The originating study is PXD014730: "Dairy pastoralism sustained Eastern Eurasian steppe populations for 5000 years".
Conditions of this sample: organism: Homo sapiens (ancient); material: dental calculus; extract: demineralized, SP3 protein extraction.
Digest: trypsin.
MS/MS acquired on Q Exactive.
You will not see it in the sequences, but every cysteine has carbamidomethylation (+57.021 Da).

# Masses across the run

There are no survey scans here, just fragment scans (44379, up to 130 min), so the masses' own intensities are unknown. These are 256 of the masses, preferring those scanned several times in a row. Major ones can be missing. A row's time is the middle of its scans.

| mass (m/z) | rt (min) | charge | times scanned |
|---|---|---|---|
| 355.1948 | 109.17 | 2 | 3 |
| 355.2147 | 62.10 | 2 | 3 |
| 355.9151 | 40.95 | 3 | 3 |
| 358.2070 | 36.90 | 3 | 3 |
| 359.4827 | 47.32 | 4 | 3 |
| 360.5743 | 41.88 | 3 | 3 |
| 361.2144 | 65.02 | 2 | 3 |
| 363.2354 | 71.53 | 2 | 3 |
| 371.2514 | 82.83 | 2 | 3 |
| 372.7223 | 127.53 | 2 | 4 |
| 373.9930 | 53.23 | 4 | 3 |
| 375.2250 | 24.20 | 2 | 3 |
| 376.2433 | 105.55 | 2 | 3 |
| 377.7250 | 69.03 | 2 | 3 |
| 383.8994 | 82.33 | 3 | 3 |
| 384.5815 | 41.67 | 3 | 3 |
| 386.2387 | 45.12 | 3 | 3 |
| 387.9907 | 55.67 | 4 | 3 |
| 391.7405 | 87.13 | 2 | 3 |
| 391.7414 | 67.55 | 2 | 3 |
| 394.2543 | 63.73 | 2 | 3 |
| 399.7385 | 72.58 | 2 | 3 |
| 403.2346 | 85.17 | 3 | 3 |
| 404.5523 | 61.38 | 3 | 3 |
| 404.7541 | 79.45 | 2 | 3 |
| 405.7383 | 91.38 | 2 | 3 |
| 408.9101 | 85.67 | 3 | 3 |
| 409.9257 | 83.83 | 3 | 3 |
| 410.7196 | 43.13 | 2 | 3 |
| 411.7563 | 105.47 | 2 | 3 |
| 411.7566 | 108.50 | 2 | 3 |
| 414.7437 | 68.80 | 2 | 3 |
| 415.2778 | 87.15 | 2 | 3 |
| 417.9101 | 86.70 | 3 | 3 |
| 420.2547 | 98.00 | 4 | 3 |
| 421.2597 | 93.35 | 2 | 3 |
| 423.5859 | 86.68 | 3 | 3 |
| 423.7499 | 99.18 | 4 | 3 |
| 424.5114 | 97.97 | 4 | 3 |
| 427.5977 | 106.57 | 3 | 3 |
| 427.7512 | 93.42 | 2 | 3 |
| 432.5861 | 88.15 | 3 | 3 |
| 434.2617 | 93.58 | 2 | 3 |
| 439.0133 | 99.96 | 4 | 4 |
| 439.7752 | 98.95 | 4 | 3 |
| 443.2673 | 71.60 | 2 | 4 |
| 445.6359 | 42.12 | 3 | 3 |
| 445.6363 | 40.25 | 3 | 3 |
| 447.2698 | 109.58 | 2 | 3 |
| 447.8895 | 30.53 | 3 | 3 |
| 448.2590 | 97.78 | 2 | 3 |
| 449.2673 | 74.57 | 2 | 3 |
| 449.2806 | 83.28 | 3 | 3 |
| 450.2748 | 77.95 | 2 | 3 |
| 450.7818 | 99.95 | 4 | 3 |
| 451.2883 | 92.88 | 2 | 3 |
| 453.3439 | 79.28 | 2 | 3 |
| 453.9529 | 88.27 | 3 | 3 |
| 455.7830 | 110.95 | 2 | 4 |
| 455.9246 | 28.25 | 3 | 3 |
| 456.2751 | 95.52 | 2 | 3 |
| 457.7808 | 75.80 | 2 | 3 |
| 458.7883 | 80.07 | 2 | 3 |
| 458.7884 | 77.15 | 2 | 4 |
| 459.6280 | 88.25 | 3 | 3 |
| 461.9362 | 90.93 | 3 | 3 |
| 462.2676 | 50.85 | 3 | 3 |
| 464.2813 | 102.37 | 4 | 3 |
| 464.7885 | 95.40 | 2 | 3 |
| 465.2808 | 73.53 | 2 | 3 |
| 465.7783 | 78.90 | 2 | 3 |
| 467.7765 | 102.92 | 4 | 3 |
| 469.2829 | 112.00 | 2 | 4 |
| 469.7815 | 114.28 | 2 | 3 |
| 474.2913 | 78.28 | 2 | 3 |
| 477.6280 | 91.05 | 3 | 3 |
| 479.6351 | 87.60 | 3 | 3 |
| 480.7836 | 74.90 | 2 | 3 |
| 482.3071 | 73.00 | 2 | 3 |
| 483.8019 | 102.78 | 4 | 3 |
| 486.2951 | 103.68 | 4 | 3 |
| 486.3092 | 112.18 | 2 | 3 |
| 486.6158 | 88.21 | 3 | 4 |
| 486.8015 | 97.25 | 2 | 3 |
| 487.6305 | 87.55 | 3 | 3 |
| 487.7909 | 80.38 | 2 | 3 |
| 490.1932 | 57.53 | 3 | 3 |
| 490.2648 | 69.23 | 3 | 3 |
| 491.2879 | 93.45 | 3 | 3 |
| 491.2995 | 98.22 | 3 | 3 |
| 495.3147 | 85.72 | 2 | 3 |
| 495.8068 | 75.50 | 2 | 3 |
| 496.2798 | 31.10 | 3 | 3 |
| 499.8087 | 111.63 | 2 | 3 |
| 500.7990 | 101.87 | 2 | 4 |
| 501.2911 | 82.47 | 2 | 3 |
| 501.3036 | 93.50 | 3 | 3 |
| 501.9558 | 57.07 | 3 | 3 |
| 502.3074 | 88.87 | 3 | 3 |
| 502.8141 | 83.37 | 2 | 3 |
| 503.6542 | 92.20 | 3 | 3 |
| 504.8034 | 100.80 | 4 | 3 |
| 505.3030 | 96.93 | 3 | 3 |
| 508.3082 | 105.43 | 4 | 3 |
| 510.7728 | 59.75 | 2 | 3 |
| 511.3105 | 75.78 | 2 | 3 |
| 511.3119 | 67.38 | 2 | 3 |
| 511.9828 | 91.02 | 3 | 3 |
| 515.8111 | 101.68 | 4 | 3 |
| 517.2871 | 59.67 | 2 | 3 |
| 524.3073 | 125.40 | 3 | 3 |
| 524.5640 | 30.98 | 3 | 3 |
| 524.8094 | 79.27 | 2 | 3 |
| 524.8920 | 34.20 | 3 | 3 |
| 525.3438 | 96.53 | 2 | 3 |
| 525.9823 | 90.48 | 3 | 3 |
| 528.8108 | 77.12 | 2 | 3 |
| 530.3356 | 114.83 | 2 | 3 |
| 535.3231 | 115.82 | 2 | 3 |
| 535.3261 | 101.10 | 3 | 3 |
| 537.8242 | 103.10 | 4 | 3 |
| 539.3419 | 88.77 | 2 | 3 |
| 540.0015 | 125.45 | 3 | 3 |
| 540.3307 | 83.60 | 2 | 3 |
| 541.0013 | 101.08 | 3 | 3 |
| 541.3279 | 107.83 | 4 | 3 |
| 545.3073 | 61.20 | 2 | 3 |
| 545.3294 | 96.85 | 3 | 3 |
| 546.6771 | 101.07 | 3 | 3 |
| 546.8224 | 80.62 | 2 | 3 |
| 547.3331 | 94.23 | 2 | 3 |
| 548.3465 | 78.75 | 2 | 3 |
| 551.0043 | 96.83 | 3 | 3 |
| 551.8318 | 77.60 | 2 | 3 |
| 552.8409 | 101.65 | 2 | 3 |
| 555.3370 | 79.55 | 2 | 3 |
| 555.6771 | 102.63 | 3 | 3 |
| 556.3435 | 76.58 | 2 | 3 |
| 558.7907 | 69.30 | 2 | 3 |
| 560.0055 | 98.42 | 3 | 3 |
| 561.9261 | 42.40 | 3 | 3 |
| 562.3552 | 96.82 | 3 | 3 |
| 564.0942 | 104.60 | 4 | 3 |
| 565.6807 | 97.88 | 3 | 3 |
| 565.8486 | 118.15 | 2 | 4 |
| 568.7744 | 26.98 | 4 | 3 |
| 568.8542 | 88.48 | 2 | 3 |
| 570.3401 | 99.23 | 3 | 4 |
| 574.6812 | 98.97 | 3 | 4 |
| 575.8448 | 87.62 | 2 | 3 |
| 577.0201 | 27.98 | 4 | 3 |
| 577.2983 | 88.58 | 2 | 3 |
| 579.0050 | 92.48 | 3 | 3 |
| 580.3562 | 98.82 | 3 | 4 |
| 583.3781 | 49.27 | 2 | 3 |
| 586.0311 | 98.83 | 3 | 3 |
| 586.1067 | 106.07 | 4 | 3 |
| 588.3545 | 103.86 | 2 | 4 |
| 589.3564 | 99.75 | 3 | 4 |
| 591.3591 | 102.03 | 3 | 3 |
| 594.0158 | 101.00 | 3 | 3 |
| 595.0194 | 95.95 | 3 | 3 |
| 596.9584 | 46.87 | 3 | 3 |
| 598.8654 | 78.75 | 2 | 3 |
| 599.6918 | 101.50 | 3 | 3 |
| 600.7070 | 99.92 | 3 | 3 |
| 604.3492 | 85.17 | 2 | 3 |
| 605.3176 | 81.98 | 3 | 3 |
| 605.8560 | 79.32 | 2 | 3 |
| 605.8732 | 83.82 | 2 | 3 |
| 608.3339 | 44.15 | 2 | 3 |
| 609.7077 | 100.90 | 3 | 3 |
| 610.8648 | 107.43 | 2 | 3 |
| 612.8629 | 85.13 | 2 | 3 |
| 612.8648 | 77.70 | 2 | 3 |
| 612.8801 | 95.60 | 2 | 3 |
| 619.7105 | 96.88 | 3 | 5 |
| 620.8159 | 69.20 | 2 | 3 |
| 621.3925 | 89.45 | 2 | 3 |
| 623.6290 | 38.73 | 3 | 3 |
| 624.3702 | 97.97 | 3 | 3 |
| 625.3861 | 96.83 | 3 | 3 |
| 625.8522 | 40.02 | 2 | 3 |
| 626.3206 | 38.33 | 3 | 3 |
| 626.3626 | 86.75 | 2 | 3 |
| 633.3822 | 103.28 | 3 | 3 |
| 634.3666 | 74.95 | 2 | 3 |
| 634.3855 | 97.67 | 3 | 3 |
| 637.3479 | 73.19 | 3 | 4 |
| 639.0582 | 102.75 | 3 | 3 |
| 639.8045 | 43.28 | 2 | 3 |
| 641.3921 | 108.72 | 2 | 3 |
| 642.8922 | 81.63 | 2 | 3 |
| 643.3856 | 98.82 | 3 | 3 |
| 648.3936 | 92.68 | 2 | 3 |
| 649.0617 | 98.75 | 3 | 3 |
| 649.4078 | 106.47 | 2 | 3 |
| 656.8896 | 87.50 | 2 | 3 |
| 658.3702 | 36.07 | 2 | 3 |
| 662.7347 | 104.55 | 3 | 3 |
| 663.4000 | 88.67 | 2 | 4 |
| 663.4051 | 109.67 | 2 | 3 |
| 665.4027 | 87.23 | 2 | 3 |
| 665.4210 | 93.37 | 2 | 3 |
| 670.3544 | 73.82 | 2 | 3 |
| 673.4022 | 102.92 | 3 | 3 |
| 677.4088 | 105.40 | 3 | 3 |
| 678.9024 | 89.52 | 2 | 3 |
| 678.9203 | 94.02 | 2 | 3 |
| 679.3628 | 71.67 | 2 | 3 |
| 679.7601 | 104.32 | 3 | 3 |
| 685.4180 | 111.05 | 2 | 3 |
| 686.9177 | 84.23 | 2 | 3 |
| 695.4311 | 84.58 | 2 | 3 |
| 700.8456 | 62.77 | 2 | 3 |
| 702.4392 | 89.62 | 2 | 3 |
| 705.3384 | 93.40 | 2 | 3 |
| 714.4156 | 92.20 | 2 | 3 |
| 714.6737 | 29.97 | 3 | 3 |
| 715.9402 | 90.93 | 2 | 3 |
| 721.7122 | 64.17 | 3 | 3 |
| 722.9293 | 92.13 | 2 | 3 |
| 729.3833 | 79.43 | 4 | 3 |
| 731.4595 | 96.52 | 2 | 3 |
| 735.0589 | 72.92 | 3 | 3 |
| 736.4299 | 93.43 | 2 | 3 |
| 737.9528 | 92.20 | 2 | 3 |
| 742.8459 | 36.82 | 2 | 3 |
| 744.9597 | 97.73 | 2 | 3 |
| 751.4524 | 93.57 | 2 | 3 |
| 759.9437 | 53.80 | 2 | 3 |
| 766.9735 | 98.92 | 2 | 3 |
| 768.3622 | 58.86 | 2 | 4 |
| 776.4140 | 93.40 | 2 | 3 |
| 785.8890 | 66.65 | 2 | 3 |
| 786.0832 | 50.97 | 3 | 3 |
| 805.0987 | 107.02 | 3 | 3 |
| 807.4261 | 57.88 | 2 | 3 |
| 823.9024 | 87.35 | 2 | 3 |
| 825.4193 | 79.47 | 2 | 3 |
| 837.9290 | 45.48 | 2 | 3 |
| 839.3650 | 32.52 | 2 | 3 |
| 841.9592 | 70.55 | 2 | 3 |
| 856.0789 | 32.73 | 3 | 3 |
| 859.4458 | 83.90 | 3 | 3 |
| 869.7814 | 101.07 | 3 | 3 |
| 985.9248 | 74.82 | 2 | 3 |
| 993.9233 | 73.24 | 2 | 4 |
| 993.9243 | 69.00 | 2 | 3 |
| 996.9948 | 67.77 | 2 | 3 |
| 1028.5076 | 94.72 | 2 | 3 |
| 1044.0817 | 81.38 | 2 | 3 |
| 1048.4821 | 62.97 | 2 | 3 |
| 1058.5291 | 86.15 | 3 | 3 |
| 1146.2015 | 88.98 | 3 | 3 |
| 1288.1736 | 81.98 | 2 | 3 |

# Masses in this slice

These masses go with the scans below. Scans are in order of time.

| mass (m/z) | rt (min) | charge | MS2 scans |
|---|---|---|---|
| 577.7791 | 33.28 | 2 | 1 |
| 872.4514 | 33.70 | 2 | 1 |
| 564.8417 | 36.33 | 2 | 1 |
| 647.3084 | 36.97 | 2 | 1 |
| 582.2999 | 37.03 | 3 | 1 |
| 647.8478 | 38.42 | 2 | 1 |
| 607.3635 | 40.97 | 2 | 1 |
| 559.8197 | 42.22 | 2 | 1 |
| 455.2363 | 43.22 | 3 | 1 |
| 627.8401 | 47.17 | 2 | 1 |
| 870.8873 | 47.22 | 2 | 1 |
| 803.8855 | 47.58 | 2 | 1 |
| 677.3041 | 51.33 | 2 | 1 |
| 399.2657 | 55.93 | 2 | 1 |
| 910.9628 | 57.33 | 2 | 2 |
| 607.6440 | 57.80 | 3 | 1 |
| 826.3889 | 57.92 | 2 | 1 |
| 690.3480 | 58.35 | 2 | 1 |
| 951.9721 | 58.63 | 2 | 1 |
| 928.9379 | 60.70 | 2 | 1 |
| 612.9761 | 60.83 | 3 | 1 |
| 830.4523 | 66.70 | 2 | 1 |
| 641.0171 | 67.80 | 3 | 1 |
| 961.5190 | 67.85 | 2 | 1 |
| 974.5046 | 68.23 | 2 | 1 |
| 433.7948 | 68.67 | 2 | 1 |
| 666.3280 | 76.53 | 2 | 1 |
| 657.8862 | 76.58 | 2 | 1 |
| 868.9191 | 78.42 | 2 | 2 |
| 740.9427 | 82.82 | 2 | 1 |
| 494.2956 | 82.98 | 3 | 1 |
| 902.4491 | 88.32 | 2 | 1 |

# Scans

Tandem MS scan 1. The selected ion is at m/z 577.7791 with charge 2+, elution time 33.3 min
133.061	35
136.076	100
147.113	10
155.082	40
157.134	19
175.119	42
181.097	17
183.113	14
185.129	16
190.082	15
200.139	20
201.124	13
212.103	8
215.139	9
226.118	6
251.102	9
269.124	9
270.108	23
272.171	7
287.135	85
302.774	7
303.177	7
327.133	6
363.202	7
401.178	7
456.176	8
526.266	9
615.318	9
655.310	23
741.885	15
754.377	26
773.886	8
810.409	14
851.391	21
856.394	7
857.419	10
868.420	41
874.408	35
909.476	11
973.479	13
Proposed peptides:
  KAYYEVNPGN - secure
Assigned peaks: [(133.061, "y1"), (190.082, "y2"), (287.135, "y3"), (401.178, "y4"), (200.139, "b2"), (363.202, "b3"), (526.266, "b4"), (655.310, "b5"), (754.377, "b6"), (868.420, "b7"), (269.124, "y3-H2O"), (270.108, "y3-NH3"), (183.113, "b2-NH3"), (851.391, "b7-NH3"), (155.082, "internal-PG"), (212.103, "internal-NP"), (327.133, "internal-YY"), (456.176, "internal-YYE"), (136.076, "Y immonium")]

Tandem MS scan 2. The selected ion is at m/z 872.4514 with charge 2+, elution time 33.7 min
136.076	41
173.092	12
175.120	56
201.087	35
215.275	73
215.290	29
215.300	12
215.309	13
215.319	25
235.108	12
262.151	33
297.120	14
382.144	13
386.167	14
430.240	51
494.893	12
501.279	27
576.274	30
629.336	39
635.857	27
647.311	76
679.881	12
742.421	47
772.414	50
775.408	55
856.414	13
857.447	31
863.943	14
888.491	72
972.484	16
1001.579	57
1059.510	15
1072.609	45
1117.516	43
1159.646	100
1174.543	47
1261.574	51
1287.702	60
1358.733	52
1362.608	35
Proposed peptides:
  AEGQAQSAILKAQGESR - secure
Assigned peaks: [(175.120, "y1"), (262.151, "y2"), (576.274, "y5"), (647.311, "y6"), (775.408, "y7"), (888.491, "y8"), (1001.579, "y9"), (1072.609, "y10"), (1159.646, "y11"), (1287.702, "y12"), (1358.733, "y13"), (679.881, "y13 2+"), (772.414, "y15 2+"), (201.087, "b2"), (386.167, "b4"), (856.414, "b9"), (173.092, "a2"), (863.943, "p-NH3 2+")]

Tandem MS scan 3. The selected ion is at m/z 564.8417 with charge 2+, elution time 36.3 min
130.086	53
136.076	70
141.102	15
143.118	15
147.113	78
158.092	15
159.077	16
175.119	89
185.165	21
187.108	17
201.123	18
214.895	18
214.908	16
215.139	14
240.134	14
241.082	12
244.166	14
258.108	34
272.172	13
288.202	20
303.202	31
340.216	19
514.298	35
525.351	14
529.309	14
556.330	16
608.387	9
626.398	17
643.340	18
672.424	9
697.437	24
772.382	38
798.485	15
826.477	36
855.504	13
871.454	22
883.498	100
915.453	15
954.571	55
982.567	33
Proposed peptides:
  RAAILTAEGVK - secure
Assigned peaks: [(147.113, "y1"), (303.202, "y3"), (525.351, "b5"), (626.398, "b6"), (697.437, "b7"), (826.477, "b8"), (883.498, "b9"), (982.567, "b10"), (130.086, "y1-NH3"), (608.387, "b6-H2O"), (340.216, "b7-H2O 2+"), (798.485, "a8"), (855.504, "a9"), (954.571, "a10"), (556.330, "p-NH3 2+"), (215.139, "internal-LT"), (258.108, "internal-AEG")]

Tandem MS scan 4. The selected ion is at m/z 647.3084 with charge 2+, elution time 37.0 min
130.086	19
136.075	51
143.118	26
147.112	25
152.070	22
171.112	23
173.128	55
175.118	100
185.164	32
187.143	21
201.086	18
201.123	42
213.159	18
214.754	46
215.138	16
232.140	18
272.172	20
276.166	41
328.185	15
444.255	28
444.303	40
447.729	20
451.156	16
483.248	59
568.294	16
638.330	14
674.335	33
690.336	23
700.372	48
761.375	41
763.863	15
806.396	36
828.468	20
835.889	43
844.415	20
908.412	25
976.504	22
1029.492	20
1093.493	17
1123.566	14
Proposed peptides:
  SLGQM[Oxidation]ATDEIGR - probable
Assigned peaks: [(175.118, "y1"), (232.140, "y2"), (690.336, "y6"), (761.375, "y7"), (908.412, "y8"), (1093.493, "y10"), (201.123, "b2"), (844.415, "y8-CH4SO"), (1029.492, "y10-CH4SO"), (173.128, "a2")]

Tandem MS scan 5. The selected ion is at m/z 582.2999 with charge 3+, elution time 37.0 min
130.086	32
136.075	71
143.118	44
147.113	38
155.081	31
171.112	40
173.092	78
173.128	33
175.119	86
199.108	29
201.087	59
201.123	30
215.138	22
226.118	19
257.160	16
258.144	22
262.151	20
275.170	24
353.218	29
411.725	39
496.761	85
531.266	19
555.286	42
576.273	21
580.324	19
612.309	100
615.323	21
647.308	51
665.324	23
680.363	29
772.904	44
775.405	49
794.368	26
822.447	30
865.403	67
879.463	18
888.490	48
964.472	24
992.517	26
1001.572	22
Against scan 2, the neutral mass is about 0.99 Da heavier. The peaks in common include scan 2's b2, y1, y2, y5, y6, y7, y8 and y9. Moved by the same mass, divided by the ion's charge: that scan's y13 2+ to 680.363, y15 2+ to 772.904.
Proposed peptides:
  AEGQAQ[Deamidated]SAILKAQGESR - probable
Assigned peaks: [(175.119, "y1"), (262.151, "y2"), (576.273, "y5"), (647.308, "y6"), (775.405, "y7"), (888.490, "y8"), (1001.572, "y9"), (580.324, "y11 2+"), (680.363, "y13 2+"), (772.904, "y15 2+"), (201.087, "b2"), (173.092, "a2")]

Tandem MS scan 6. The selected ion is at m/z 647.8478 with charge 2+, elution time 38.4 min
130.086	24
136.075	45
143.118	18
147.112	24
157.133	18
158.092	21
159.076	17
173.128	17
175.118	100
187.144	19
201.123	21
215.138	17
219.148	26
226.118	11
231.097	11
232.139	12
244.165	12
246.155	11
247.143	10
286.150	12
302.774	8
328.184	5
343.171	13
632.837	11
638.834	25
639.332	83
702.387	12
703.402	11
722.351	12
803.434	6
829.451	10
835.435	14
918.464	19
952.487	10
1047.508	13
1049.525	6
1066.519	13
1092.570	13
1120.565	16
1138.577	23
Proposed peptides:
  RSQSILGSYGAR - probable
Assigned peaks: [(175.118, "y1"), (246.155, "y2"), (1138.577, "y11"), (829.451, "b8"), (1049.525, "b10"), (1120.565, "b11"), (158.092, "y1-NH3"), (286.150, "y3-NH3"), (1092.570, "a11"), (638.834, "p-H2O 2+"), (639.332, "p-NH3 2+"), (173.128, "internal-SI-CO"), (201.123, "internal-SI"), (136.075, "Y immonium")]

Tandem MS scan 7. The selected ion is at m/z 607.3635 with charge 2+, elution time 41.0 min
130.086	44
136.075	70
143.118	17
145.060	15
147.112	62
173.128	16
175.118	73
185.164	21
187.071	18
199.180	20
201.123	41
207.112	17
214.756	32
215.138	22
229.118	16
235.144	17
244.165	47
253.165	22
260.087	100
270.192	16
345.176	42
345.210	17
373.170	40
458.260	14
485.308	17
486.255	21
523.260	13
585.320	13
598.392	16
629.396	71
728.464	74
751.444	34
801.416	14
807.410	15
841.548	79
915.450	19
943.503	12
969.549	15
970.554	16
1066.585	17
Proposed peptides:
  SGDILVGKVTPK - secure
Assigned peaks: [(147.112, "y1"), (244.165, "y2"), (345.210, "y3"), (629.396, "y6"), (728.464, "y7"), (841.548, "y8"), (145.060, "b2"), (260.087, "b3"), (373.170, "b4"), (486.255, "b5"), (585.320, "b6"), (970.554, "b10"), (130.086, "y1-NH3"), (345.176, "a4"), (458.260, "a5"), (173.128, "internal-VT-CO"), (201.123, "internal-VT"), (229.118, "internal-DI")]

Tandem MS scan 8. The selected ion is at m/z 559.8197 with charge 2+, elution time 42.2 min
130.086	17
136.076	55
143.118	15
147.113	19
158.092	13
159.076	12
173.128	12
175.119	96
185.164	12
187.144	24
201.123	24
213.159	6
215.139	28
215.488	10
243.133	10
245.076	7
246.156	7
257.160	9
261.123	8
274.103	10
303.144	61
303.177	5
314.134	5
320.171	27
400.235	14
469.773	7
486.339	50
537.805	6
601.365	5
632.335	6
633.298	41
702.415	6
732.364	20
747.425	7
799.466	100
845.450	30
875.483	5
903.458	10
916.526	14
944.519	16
Proposed peptides:
  YRPTDVLVR - secure
Assigned peaks: [(175.119, "y1"), (486.339, "y4"), (601.365, "y5"), (702.415, "y6"), (799.466, "y7"), (400.235, "y7 2+"), (320.171, "b2"), (633.298, "b5"), (732.364, "b6"), (845.450, "b7"), (944.519, "b8"), (158.092, "y1-NH3"), (257.160, "y2-NH3"), (469.773, "y8-NH3 2+"), (303.144, "b2-NH3"), (916.526, "a8"), (185.164, "internal-VL-CO"), (213.159, "internal-VL"), (314.134, "internal-PTD"), (136.076, "Y immonium")]

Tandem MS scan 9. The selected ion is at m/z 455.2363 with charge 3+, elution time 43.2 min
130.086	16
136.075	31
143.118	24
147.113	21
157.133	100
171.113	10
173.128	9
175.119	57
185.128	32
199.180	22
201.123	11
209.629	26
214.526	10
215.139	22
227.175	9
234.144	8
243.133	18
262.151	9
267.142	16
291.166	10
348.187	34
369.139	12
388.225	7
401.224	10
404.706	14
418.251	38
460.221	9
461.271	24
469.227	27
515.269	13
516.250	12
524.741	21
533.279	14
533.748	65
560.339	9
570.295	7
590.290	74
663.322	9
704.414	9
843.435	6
Proposed peptides:
  ALIEEQFN[Deamidated]SRR - secure
Assigned peaks: [(175.119, "y1"), (418.251, "y3"), (209.629, "y3 2+"), (533.279, "y4"), (267.142, "y4 2+"), (404.706, "y6 2+"), (469.227, "y7 2+"), (533.748, "y8 2+"), (590.290, "y9 2+"), (185.128, "b2"), (401.224, "y3-NH3"), (515.269, "y4-H2O"), (516.250, "y4-NH3"), (663.322, "y5-NH3"), (460.221, "y7-H2O 2+"), (524.741, "y8-H2O 2+"), (157.133, "a2"), (199.180, "internal-LI-CO"), (215.139, "internal-IE-CO"), (227.175, "internal-LI"), (243.133, "internal-IE")]

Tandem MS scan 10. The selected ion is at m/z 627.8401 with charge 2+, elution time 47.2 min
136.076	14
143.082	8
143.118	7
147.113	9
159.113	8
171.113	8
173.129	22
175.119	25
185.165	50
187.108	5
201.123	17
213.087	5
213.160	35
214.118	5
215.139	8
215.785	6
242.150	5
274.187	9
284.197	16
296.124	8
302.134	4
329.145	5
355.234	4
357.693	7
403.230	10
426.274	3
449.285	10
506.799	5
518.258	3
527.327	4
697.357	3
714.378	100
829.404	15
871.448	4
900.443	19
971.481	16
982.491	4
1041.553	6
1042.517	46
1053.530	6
Proposed peptides:
  LVAAADPVDEVR - secure
Assigned peaks: [(175.119, "y1"), (274.187, "y2"), (403.230, "y3"), (518.258, "y4"), (714.378, "y6"), (357.693, "y6 2+"), (829.404, "y7"), (900.443, "y8"), (971.481, "y9"), (1042.517, "y10"), (213.160, "b2"), (284.197, "b3"), (355.234, "b4"), (426.274, "b5"), (697.357, "y6-NH3"), (185.165, "a2"), (143.082, "internal-AA"), (143.118, "internal-VA-CO"), (171.113, "internal-VA"), (213.087, "internal-DP"), (214.118, "internal-AAA"), (242.150, "internal-VAA"), (329.145, "internal-AAAD")]

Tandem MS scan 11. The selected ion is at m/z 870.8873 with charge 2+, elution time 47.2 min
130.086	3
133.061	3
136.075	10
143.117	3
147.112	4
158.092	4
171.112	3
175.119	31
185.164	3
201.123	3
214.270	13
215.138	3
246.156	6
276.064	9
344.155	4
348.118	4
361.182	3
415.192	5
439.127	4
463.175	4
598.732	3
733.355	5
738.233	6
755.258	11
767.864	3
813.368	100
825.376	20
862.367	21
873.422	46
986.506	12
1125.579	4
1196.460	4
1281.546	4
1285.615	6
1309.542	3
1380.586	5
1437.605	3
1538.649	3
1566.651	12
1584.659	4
Proposed peptides:
  DCYCRIPACIAGER - secure
Assigned peaks: [(175.119, "y1"), (361.182, "y3"), (873.422, "y8"), (986.506, "y9"), (733.355, "y12 2+"), (813.368, "y13 2+"), (276.064, "b2"), (439.127, "b3"), (755.258, "b5"), (1196.460, "b9"), (598.732, "b9 2+"), (1309.542, "b10"), (1380.586, "b11"), (1437.605, "b12"), (1566.651, "b13"), (158.092, "y1-NH3"), (344.155, "y3-NH3"), (415.192, "y4-NH3"), (1125.579, "y10-NH3"), (1285.615, "y11-NH3"), (738.233, "b5-NH3"), (1281.546, "a10"), (1538.649, "a13"), (862.367, "p-NH3 2+"), (136.075, "Y immonium")]

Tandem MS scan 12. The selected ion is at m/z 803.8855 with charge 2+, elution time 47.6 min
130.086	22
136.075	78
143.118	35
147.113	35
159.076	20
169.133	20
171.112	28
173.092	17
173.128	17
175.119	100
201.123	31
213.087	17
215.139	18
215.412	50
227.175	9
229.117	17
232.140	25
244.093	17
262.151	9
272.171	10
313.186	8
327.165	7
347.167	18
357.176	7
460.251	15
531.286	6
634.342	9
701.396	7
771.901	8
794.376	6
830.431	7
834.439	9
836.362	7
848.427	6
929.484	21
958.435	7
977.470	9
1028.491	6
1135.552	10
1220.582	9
Proposed peptides:
  AVVNEDM[Oxidation]EGLALDGR via the M+2 peak - probable
Assigned peaks: [(175.119, "y1"), (232.140, "y2"), (347.167, "y3"), (460.251, "y4"), (531.286, "y5"), (701.396, "y7"), (830.431, "y8"), (977.470, "y9"), (171.112, "b2"), (143.118, "a2"), (794.376, "p-NH3 2+"), (313.186, "internal-VVN"), (357.176, "internal-ALDG")]

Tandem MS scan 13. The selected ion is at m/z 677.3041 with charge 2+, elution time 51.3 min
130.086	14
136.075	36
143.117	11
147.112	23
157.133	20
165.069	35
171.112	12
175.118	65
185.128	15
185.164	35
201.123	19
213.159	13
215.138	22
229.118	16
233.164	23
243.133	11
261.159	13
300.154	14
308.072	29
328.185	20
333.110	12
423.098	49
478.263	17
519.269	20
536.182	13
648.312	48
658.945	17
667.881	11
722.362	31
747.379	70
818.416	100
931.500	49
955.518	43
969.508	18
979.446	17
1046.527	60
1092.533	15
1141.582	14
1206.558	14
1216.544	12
Proposed peptides: no reliable match

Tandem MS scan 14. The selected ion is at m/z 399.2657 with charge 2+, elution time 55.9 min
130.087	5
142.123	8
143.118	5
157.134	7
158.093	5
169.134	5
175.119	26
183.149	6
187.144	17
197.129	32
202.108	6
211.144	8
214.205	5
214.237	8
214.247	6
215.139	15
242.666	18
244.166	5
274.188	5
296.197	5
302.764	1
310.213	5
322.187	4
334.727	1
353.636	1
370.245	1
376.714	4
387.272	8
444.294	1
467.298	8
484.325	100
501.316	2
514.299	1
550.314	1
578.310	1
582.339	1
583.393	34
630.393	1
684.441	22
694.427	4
Proposed peptides:
  LTVPLVR - secure
Assigned peaks: [(175.119, "y1"), (274.188, "y2"), (387.272, "y3"), (484.325, "y4"), (242.666, "y4 2+"), (583.393, "y5"), (684.441, "y6"), (215.139, "b2"), (158.093, "y1-NH3"), (370.245, "y3-NH3"), (467.298, "y4-NH3"), (197.129, "b2-H2O"), (296.197, "b3-H2O"), (187.144, "a2"), (183.149, "internal-PL-CO"), (211.144, "internal-PL"), (310.213, "internal-VPL")]

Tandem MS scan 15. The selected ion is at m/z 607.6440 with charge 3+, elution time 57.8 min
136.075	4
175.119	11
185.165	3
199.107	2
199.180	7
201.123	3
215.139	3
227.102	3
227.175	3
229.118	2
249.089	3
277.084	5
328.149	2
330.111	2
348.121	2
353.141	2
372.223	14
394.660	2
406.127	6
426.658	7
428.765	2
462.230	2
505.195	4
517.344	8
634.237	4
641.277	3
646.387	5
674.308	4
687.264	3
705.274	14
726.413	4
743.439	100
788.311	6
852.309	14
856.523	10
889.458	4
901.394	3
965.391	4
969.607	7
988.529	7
Proposed peptides:
  M[Oxidation]EEVEAM[Oxidation]LLPETLKR - secure
Assigned peaks: [(175.119, "y1"), (517.344, "y4"), (646.387, "y5"), (743.439, "y6"), (372.223, "y6 2+"), (856.523, "y7"), (428.765, "y7 2+"), (969.607, "y8"), (277.084, "b2"), (406.127, "b3"), (505.195, "b4"), (634.237, "b5"), (705.274, "b6"), (852.309, "b7"), (965.391, "b8"), (726.413, "y6-NH3"), (641.277, "b6-CH4SO"), (687.264, "b6-H2O"), (788.311, "b7-CH4SO"), (901.394, "b8-CH4SO"), (249.089, "a2"), (199.107, "internal-PE-CO"), (199.180, "internal-LL-CO"), (201.123, "internal-EV-CO"), (215.139, "internal-TL"), (227.102, "internal-PE"), (227.175, "internal-LL"), (229.118, "internal-EV"), (328.149, "internal-PET"), (330.111, "internal-EAM[Oxidation]-H2O"), (348.121, "internal-EAM[Oxidation]")]

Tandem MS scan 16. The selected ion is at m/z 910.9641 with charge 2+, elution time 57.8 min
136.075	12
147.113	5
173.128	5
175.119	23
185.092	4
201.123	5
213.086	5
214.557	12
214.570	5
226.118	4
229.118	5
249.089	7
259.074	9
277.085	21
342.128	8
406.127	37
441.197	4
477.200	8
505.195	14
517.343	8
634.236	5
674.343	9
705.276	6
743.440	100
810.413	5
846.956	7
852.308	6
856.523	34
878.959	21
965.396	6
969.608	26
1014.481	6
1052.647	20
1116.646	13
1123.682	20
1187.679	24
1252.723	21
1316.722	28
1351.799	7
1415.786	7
Same neutral mass as scan 15, at another charge and at about the same time. The peaks in common include scan 15's b6, b7, b8, y1, y4, y6, y7 and y8.
Proposed peptides:
  M[Oxidation]EEVEAM[Oxidation]LLPETLKR - secure
Assigned peaks: [(175.119, "y1"), (517.343, "y4"), (743.440, "y6"), (856.523, "y7"), (969.608, "y8"), (1116.646, "y9"), (1187.679, "y10"), (1316.722, "y11"), (1415.786, "y12"), (277.085, "b2"), (406.127, "b3"), (505.195, "b4"), (634.236, "b5"), (705.276, "b6"), (852.308, "b7"), (965.396, "b8"), (1052.647, "y9-CH4SO"), (1123.682, "y10-CH4SO"), (1252.723, "y11-CH4SO"), (1351.799, "y12-CH4SO"), (213.086, "b2-CH4SO"), (259.074, "b2-H2O"), (342.128, "b3-CH4SO"), (441.197, "b4-CH4SO"), (1014.481, "b9-CH4SO"), (249.089, "a2"), (477.200, "a4"), (878.959, "p-CH4SO 2+"), (201.123, "internal-EV-CO"), (229.118, "internal-EV")]

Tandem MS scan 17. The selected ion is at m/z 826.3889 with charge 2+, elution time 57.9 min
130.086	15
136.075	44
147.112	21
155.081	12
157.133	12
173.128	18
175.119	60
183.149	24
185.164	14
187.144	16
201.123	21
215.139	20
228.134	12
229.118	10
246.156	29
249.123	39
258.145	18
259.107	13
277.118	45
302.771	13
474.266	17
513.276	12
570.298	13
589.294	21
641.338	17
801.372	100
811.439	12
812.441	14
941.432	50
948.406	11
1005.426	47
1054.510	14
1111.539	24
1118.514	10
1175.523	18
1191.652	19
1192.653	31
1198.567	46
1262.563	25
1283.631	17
Proposed peptides:
  EFISGLGM[Oxidation]PDDVEAR - secure
Assigned peaks: [(175.119, "y1"), (246.156, "y2"), (474.266, "y4"), (589.294, "y5"), (801.372, "y7"), (948.406, "y8"), (1005.426, "y9"), (1118.514, "y10"), (1175.523, "y11"), (1262.563, "y12"), (277.118, "b2"), (941.432, "y9-CH4SO"), (1054.510, "y10-CH4SO"), (1111.539, "y11-CH4SO"), (1198.567, "y12-CH4SO"), (259.107, "b2-H2O"), (249.123, "a2"), (173.128, "internal-IS-CO"), (201.123, "internal-IS"), (228.134, "internal-GLG"), (229.118, "internal-VE"), (258.145, "internal-ISG")]

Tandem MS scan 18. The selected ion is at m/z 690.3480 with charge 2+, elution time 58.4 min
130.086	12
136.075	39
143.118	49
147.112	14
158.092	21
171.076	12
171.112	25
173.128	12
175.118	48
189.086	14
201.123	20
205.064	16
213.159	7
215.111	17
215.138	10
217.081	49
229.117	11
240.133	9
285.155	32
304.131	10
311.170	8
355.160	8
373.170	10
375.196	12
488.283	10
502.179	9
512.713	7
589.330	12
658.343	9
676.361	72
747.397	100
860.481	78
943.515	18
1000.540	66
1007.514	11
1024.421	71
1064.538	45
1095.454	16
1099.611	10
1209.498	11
Proposed peptides:
  TDVGM[Oxidation]LASTLAER - secure
Assigned peaks: [(175.118, "y1"), (375.196, "y3"), (488.283, "y4"), (589.330, "y5"), (676.361, "y6"), (747.397, "y7"), (860.481, "y8"), (1007.514, "y9"), (1064.538, "y10"), (217.081, "b2"), (373.170, "b4"), (158.092, "y1-NH3"), (943.515, "y9-CH4SO"), (1000.540, "y10-CH4SO"), (1099.611, "y11-CH4SO"), (355.160, "b4-H2O"), (189.086, "a2"), (658.343, "p-CH4SO 2+"), (205.064, "internal-GM[Oxidation]"), (215.138, "internal-TL"), (304.131, "internal-VGM[Oxidation]")]

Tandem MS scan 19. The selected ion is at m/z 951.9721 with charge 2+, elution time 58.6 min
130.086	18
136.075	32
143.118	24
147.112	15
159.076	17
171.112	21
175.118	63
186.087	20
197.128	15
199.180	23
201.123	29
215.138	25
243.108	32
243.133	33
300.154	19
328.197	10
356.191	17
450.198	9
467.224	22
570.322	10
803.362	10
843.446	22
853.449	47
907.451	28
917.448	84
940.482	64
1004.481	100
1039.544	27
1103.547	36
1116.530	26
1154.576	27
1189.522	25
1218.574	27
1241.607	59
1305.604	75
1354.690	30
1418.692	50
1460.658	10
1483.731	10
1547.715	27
Proposed peptides:
  GQGLELSDVSPEM[Oxidation]GLAQR - probable
Assigned peaks: [(175.118, "y1"), (917.448, "y8"), (1004.481, "y9"), (1103.547, "y10"), (1218.574, "y11"), (1305.604, "y12"), (1418.692, "y13"), (186.087, "b2"), (243.108, "b3"), (356.191, "b4"), (803.362, "y7-NH3"), (853.449, "y8-CH4SO"), (940.482, "y9-CH4SO"), (1039.544, "y10-CH4SO"), (1154.576, "y11-CH4SO"), (1241.607, "y12-CH4SO"), (1354.690, "y13-CH4SO"), (1483.731, "y14-CH4SO"), (467.224, "b5-H2O"), (328.197, "a4"), (143.118, "internal-GL-CO"), (171.112, "internal-GL"), (201.123, "internal-LS"), (215.138, "internal-LE-CO"), (243.133, "internal-LE"), (300.154, "internal-GLE")]

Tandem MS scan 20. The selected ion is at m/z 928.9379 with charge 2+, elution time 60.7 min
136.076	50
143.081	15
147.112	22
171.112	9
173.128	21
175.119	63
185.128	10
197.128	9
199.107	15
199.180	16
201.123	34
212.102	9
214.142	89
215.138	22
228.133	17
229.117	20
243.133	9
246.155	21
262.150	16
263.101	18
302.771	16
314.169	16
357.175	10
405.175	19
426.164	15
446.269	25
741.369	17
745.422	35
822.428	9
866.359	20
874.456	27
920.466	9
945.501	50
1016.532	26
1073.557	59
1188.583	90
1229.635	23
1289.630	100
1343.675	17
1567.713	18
Proposed peptides:
  AAFDYTDGAAEGELSLAR - secure
Assigned peaks: [(175.119, "y1"), (246.155, "y2"), (446.269, "y4"), (745.422, "y7"), (874.456, "y8"), (945.501, "y9"), (1016.532, "y10"), (1073.557, "y11"), (1188.583, "y12"), (1289.630, "y13"), (1567.713, "y15"), (143.081, "b2"), (405.175, "b4"), (173.128, "internal-LS-CO"), (185.128, "internal-LA"), (201.123, "internal-LS"), (215.138, "internal-EL-CO"), (243.133, "internal-EL"), (263.101, "internal-FD"), (426.164, "internal-FDY"), (136.076, "Y immonium")]

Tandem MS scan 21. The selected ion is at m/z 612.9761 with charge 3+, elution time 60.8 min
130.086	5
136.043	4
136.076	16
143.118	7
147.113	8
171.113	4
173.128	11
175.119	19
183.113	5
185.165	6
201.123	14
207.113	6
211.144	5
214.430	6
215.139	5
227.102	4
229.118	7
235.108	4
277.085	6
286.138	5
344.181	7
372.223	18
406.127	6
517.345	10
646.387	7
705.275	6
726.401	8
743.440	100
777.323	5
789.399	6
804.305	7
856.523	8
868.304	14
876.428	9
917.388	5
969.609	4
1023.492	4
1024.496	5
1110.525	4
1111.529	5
Relative to scan 16, this peptide measures about 15.99 Da heavier. Shared peaks include that scan's b2, b3, b6, y1, y4, y6, y7 and y8. Shifted by that mass: scan 16's b7 to 868.304.
Proposed peptides:
  M[Oxidation]EEVEAM[Dioxidation]LLPETLKR - probable
Assigned peaks: [(175.119, "y1"), (517.345, "y4"), (646.387, "y5"), (743.440, "y6"), (372.223, "y6 2+"), (856.523, "y7"), (969.609, "y8"), (277.085, "b2"), (406.127, "b3"), (705.275, "b6"), (868.304, "b7"), (804.305, "b7-CH4SO"), (917.388, "b8-CH4SO"), (201.123, "internal-EV-CO"), (211.144, "internal-LP"), (215.139, "internal-TL"), (227.102, "internal-PE"), (229.118, "internal-EV"), (344.181, "internal-ETL")]

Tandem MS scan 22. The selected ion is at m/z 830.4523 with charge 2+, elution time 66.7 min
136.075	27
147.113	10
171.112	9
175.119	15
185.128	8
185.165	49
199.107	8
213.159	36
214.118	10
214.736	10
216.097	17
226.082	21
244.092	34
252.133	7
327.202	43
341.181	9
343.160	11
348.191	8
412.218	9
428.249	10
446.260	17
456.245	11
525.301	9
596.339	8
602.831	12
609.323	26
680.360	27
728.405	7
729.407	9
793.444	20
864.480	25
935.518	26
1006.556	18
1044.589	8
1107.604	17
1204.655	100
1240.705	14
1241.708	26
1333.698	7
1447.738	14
Proposed peptides:
  IVNEPTAAALAYGLEK - secure
Assigned peaks: [(147.113, "y1"), (446.260, "y4"), (609.323, "y5"), (680.360, "y6"), (793.444, "y7"), (864.480, "y8"), (935.518, "y9"), (1006.556, "y10"), (1107.604, "y11"), (1204.655, "y12"), (602.831, "y12 2+"), (1333.698, "y13"), (1447.738, "y14"), (213.159, "b2"), (327.202, "b3"), (456.245, "b4"), (428.249, "y4-H2O"), (185.165, "a2"), (171.112, "internal-GL"), (185.128, "internal-AL"), (199.107, "internal-PT"), (214.118, "internal-VN"), (216.097, "internal-NE-CO"), (226.082, "internal-NE-H2O"), (244.092, "internal-NE"), (341.181, "internal-PTAA"), (343.160, "internal-VNE"), (348.191, "internal-LAY"), (412.218, "internal-PTAAA"), (525.301, "internal-PTAAAL"), (136.075, "Y immonium")]

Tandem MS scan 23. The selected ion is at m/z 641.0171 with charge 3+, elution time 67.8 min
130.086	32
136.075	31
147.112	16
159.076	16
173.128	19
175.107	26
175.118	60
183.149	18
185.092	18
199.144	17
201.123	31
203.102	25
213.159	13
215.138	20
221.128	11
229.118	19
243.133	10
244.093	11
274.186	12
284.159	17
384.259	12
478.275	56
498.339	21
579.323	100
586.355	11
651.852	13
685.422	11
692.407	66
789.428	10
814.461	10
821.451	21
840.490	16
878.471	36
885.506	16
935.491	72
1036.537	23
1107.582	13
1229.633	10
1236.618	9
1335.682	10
Proposed peptides:
  TTVGKVVEATGGELTGFVR - secure
Assigned peaks: [(175.118, "y1"), (274.186, "y2"), (478.275, "y4"), (579.323, "y5"), (692.407, "y6"), (821.451, "y7"), (878.471, "y8"), (935.491, "y9"), (1036.537, "y10"), (1107.582, "y11"), (1236.618, "y12"), (1335.682, "y13"), (203.102, "b2"), (586.355, "b6"), (685.422, "b7"), (814.461, "b8"), (885.506, "b9"), (1229.633, "b13"), (185.092, "b2-H2O"), (284.159, "b3-H2O"), (175.107, "a2"), (159.076, "internal-TG"), (173.128, "internal-TV-CO"), (199.144, "internal-VV"), (201.123, "internal-TV"), (215.138, "internal-LT"), (229.118, "internal-VE"), (243.133, "internal-EL"), (244.093, "internal-GGE"), (384.259, "internal-VGKV")]

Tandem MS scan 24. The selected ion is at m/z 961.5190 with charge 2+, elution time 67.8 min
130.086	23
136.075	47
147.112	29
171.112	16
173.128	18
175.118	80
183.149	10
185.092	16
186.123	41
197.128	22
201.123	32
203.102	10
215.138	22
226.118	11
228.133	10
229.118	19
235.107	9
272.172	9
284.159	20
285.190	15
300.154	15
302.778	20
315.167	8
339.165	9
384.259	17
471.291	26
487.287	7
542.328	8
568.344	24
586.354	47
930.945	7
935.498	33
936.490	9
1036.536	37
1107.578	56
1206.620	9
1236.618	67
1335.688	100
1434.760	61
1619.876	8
Proposed peptides:
  TTVGKVVEATGGELTGFVR via the M+1 peak - probable
Assigned peaks: [(175.118, "y1"), (935.498, "y9"), (1036.536, "y10"), (1107.578, "y11"), (1236.618, "y12"), (1335.688, "y13"), (1434.760, "y14"), (1619.876, "y16"), (203.102, "b2"), (487.287, "b5"), (586.354, "b6"), (185.092, "b2-H2O"), (284.159, "b3-H2O"), (568.344, "b6-H2O"), (173.128, "internal-TV-CO"), (186.123, "internal-GK"), (197.128, "internal-LT-H2O"), (201.123, "internal-TV"), (215.138, "internal-LT"), (229.118, "internal-VE"), (285.190, "internal-VGK"), (300.154, "internal-VEA"), (384.259, "internal-VGKV")]

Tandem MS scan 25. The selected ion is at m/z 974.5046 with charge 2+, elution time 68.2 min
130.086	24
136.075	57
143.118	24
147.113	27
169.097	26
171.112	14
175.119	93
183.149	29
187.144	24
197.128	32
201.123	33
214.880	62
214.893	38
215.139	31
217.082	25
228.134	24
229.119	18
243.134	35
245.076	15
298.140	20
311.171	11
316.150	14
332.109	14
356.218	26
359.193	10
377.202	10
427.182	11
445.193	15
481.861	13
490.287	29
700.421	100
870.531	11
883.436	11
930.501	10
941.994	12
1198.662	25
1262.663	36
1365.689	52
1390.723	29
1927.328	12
Proposed peptides:
  LSDELGAGSM[Oxidation]TGLPIIETK - secure
Assigned peaks: [(147.113, "y1"), (377.202, "y3"), (490.287, "y4"), (700.421, "y6"), (870.531, "y8"), (1262.663, "y12"), (1390.723, "y14"), (201.123, "b2"), (316.150, "b3"), (445.193, "b4"), (130.086, "y1-NH3"), (359.193, "y3-H2O"), (1198.662, "y12-CH4SO"), (298.140, "b3-H2O"), (427.182, "b4-H2O"), (332.109, "internal-SDE"), (356.218, "internal-IIE")]

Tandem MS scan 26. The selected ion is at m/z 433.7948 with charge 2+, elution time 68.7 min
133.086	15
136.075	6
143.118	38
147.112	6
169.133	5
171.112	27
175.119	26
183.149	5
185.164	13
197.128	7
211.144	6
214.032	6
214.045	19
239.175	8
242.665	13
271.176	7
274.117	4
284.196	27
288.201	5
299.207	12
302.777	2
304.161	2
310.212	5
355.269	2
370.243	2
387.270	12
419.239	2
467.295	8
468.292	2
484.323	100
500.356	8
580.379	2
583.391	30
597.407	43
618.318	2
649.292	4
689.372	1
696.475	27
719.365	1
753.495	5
Proposed peptides:
  GLLVPVIR - secure
Assigned peaks: [(175.119, "y1"), (288.201, "y2"), (387.270, "y3"), (484.323, "y4"), (242.665, "y4 2+"), (583.391, "y5"), (696.475, "y6"), (171.112, "b2"), (284.196, "b3"), (271.176, "y2-NH3"), (370.243, "y3-NH3"), (467.295, "y4-NH3"), (143.118, "a2"), (169.133, "internal-VP-CO"), (197.128, "internal-VP"), (310.212, "internal-LVP")]

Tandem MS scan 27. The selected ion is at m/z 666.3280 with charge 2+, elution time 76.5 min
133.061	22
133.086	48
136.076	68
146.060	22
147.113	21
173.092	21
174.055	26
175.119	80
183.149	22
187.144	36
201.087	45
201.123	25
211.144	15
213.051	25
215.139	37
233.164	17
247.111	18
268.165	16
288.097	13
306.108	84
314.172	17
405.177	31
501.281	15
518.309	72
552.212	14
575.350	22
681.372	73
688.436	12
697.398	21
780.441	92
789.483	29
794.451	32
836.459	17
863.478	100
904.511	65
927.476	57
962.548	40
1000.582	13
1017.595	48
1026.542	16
Proposed peptides:
  DW[Trp->Kynurenin]VM[Oxidation]VYPFVR - probable
Assigned peaks: [(175.119, "y1"), (518.309, "y4"), (681.372, "y5"), (780.441, "y6"), (927.476, "y7"), (1026.542, "y8"), (306.108, "b2"), (405.177, "b3"), (552.212, "b4"), (501.281, "y4-NH3"), (863.478, "y7-CH4SO"), (962.548, "y8-CH4SO"), (288.097, "b2-H2O"), (247.111, "internal-VM[Oxidation]"), (136.076, "Y immonium")]

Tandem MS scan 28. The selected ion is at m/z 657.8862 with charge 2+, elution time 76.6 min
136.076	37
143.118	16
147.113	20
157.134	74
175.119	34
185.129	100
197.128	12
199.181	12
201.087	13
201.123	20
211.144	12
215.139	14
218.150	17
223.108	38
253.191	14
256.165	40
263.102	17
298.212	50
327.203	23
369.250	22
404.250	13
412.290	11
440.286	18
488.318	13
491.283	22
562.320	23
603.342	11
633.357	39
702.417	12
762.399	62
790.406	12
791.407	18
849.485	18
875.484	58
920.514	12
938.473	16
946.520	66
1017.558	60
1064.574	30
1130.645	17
Proposed peptides:
  ALLAALEAASSVAK - secure
Assigned peaks: [(147.113, "y1"), (218.150, "y2"), (404.250, "y4"), (491.283, "y5"), (562.320, "y6"), (633.357, "y7"), (762.399, "y8"), (875.484, "y9"), (946.520, "y10"), (1017.558, "y11"), (1130.645, "y12"), (185.129, "b2"), (298.212, "b3"), (369.250, "b4"), (440.286, "b5"), (201.123, "y2-NH3"), (157.134, "a2"), (412.290, "a5"), (201.087, "internal-EA"), (256.165, "internal-LAA")]

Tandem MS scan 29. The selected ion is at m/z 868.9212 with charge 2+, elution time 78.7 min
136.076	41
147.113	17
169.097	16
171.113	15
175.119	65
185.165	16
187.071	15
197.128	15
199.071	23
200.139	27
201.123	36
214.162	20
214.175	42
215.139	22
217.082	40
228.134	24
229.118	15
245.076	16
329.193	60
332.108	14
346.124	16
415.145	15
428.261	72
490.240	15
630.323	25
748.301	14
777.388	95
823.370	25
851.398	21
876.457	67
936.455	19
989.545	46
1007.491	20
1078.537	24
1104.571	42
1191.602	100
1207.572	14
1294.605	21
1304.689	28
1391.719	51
Proposed peptides:
  TN[Deamidated]ESLSDLVFSDVPGR - secure
Assigned peaks: [(175.119, "y1"), (329.193, "y3"), (428.261, "y4"), (630.323, "y6"), (777.388, "y7"), (876.457, "y8"), (989.545, "y9"), (1104.571, "y10"), (1191.602, "y11"), (1304.689, "y12"), (1391.719, "y13"), (217.082, "b2"), (346.124, "b3"), (748.301, "b7"), (199.071, "b2-H2O"), (415.145, "b4-H2O"), (197.128, "internal-VP"), (201.123, "internal-SL"), (229.118, "internal-DL"), (245.076, "internal-N[Deamidated]E"), (332.108, "internal-N[Deamidated]ES")]

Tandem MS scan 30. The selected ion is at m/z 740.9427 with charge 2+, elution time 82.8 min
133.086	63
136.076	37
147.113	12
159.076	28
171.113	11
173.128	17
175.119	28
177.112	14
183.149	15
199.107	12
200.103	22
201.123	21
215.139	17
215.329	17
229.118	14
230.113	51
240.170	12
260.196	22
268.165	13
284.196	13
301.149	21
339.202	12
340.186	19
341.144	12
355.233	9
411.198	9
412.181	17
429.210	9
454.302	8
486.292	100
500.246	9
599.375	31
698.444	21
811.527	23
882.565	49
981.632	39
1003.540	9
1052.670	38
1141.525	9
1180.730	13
Proposed peptides:
  TGAAQAVALVLPELK - secure
Assigned peaks: [(147.113, "y1"), (260.196, "y2"), (486.292, "y4"), (599.375, "y5"), (698.444, "y6"), (811.527, "y7"), (882.565, "y8"), (981.632, "y9"), (1052.670, "y10"), (1180.730, "y11"), (159.076, "b2"), (230.113, "b3"), (301.149, "b4"), (429.210, "b5"), (500.246, "b6"), (411.198, "b5-H2O"), (412.181, "b5-NH3"), (171.113, "internal-AV"), (200.103, "internal-AQ"), (284.196, "internal-VAL"), (340.186, "internal-LPE"), (355.233, "internal-AVAL")]

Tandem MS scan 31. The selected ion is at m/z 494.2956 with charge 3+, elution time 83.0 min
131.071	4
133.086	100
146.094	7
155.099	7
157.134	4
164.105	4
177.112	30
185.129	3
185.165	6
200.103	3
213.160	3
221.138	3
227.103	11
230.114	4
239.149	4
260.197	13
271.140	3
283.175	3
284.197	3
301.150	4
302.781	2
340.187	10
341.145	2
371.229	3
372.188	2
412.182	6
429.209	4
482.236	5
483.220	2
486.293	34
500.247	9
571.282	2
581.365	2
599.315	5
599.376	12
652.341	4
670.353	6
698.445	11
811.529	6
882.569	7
The same neutral mass as scan 30, in a different charge state and at about the same time. Recurring here: that scan's b5, b6, y2, y4, y5, y6, y7 and y8.
Proposed peptides:
  TGAAQAVALVLPELK - secure
Assigned peaks: [(260.197, "y2"), (486.293, "y4"), (599.376, "y5"), (698.445, "y6"), (811.529, "y7"), (882.569, "y8"), (230.114, "b3"), (301.150, "b4"), (429.209, "b5"), (500.247, "b6"), (599.315, "b7"), (670.353, "b8"), (371.229, "y3-H2O"), (581.365, "y5-H2O"), (412.182, "b5-NH3"), (482.236, "b6-H2O"), (483.220, "b6-NH3"), (652.341, "b8-H2O"), (200.103, "internal-GAA"), (271.140, "internal-AAQ"), (284.197, "internal-VAL"), (340.187, "internal-LPE")]

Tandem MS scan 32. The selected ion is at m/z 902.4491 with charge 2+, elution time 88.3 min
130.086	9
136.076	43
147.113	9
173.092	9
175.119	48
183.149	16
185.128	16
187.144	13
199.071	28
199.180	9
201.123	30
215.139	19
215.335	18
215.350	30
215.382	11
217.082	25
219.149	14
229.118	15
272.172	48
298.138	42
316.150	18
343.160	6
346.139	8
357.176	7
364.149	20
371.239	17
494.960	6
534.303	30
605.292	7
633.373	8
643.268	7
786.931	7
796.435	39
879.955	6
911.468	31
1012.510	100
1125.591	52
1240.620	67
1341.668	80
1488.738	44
Proposed peptides:
  ESVFTDITDYVYVPR - secure
Assigned peaks: [(175.119, "y1"), (272.172, "y2"), (371.239, "y3"), (534.303, "y4"), (633.373, "y5"), (796.435, "y6"), (911.468, "y7"), (1012.510, "y8"), (1125.591, "y9"), (1240.620, "y10"), (1341.668, "y11"), (1488.738, "y12"), (217.082, "b2"), (316.150, "b3"), (199.071, "b2-H2O"), (298.138, "b3-H2O"), (187.144, "internal-IT-CO"), (201.123, "internal-DI-CO"), (215.139, "internal-IT"), (229.118, "internal-DI"), (346.139, "internal-FTD-H2O"), (364.149, "internal-FTD"), (136.076, "Y immonium")]

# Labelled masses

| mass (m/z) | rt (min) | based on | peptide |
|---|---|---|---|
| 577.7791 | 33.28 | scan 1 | KAYYEVNPGN |
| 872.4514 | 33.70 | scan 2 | AEGQAQSAILKAQGESR |
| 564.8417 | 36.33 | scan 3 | RAAILTAEGVK |
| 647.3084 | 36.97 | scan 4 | SLGQM[Oxidation]ATDEIGR |
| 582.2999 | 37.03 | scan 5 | AEGQAQ[Deamidated]SAILKAQGESR |
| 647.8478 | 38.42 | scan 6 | RSQSILGSYGAR |
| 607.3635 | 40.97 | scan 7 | SGDILVGKVTPK |
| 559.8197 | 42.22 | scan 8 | YRPTDVLVR |
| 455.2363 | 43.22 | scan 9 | ALIEEQFN[Deamidated]SRR |
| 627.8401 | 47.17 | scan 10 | LVAAADPVDEVR |
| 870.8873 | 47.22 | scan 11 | DCYCRIPACIAGER |
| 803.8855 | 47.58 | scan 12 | AVVNEDM[Oxidation]EGLALDGR via the M+2 peak |
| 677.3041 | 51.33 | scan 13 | unassigned |
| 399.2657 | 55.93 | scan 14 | LTVPLVR |
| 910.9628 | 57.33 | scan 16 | M[Oxidation]EEVEAM[Oxidation]LLPETLKR |
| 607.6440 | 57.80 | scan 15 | M[Oxidation]EEVEAM[Oxidation]LLPETLKR |
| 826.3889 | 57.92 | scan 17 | EFISGLGM[Oxidation]PDDVEAR |
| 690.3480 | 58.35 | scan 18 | TDVGM[Oxidation]LASTLAER |
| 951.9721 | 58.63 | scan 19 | GQGLELSDVSPEM[Oxidation]GLAQR |
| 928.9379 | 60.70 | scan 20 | AAFDYTDGAAEGELSLAR |
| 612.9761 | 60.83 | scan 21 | M[Oxidation]EEVEAM[Dioxidation]LLPETLKR |
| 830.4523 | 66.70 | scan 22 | IVNEPTAAALAYGLEK |
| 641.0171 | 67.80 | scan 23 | TTVGKVVEATGGELTGFVR |
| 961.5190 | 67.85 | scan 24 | TTVGKVVEATGGELTGFVR via the M+1 peak |
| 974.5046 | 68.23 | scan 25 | LSDELGAGSM[Oxidation]TGLPIIETK |
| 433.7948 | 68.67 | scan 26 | GLLVPVIR |
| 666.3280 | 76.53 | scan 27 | DW[Trp->Kynurenin]VM[Oxidation]VYPFVR |
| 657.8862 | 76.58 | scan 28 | ALLAALEAASSVAK |
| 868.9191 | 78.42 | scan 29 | TN[Deamidated]ESLSDLVFSDVPGR |
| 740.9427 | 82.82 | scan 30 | TGAAQAVALVLPELK |
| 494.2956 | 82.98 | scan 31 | TGAAQAVALVLPELK |
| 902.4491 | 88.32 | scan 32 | ESVFTDITDYVYVPR |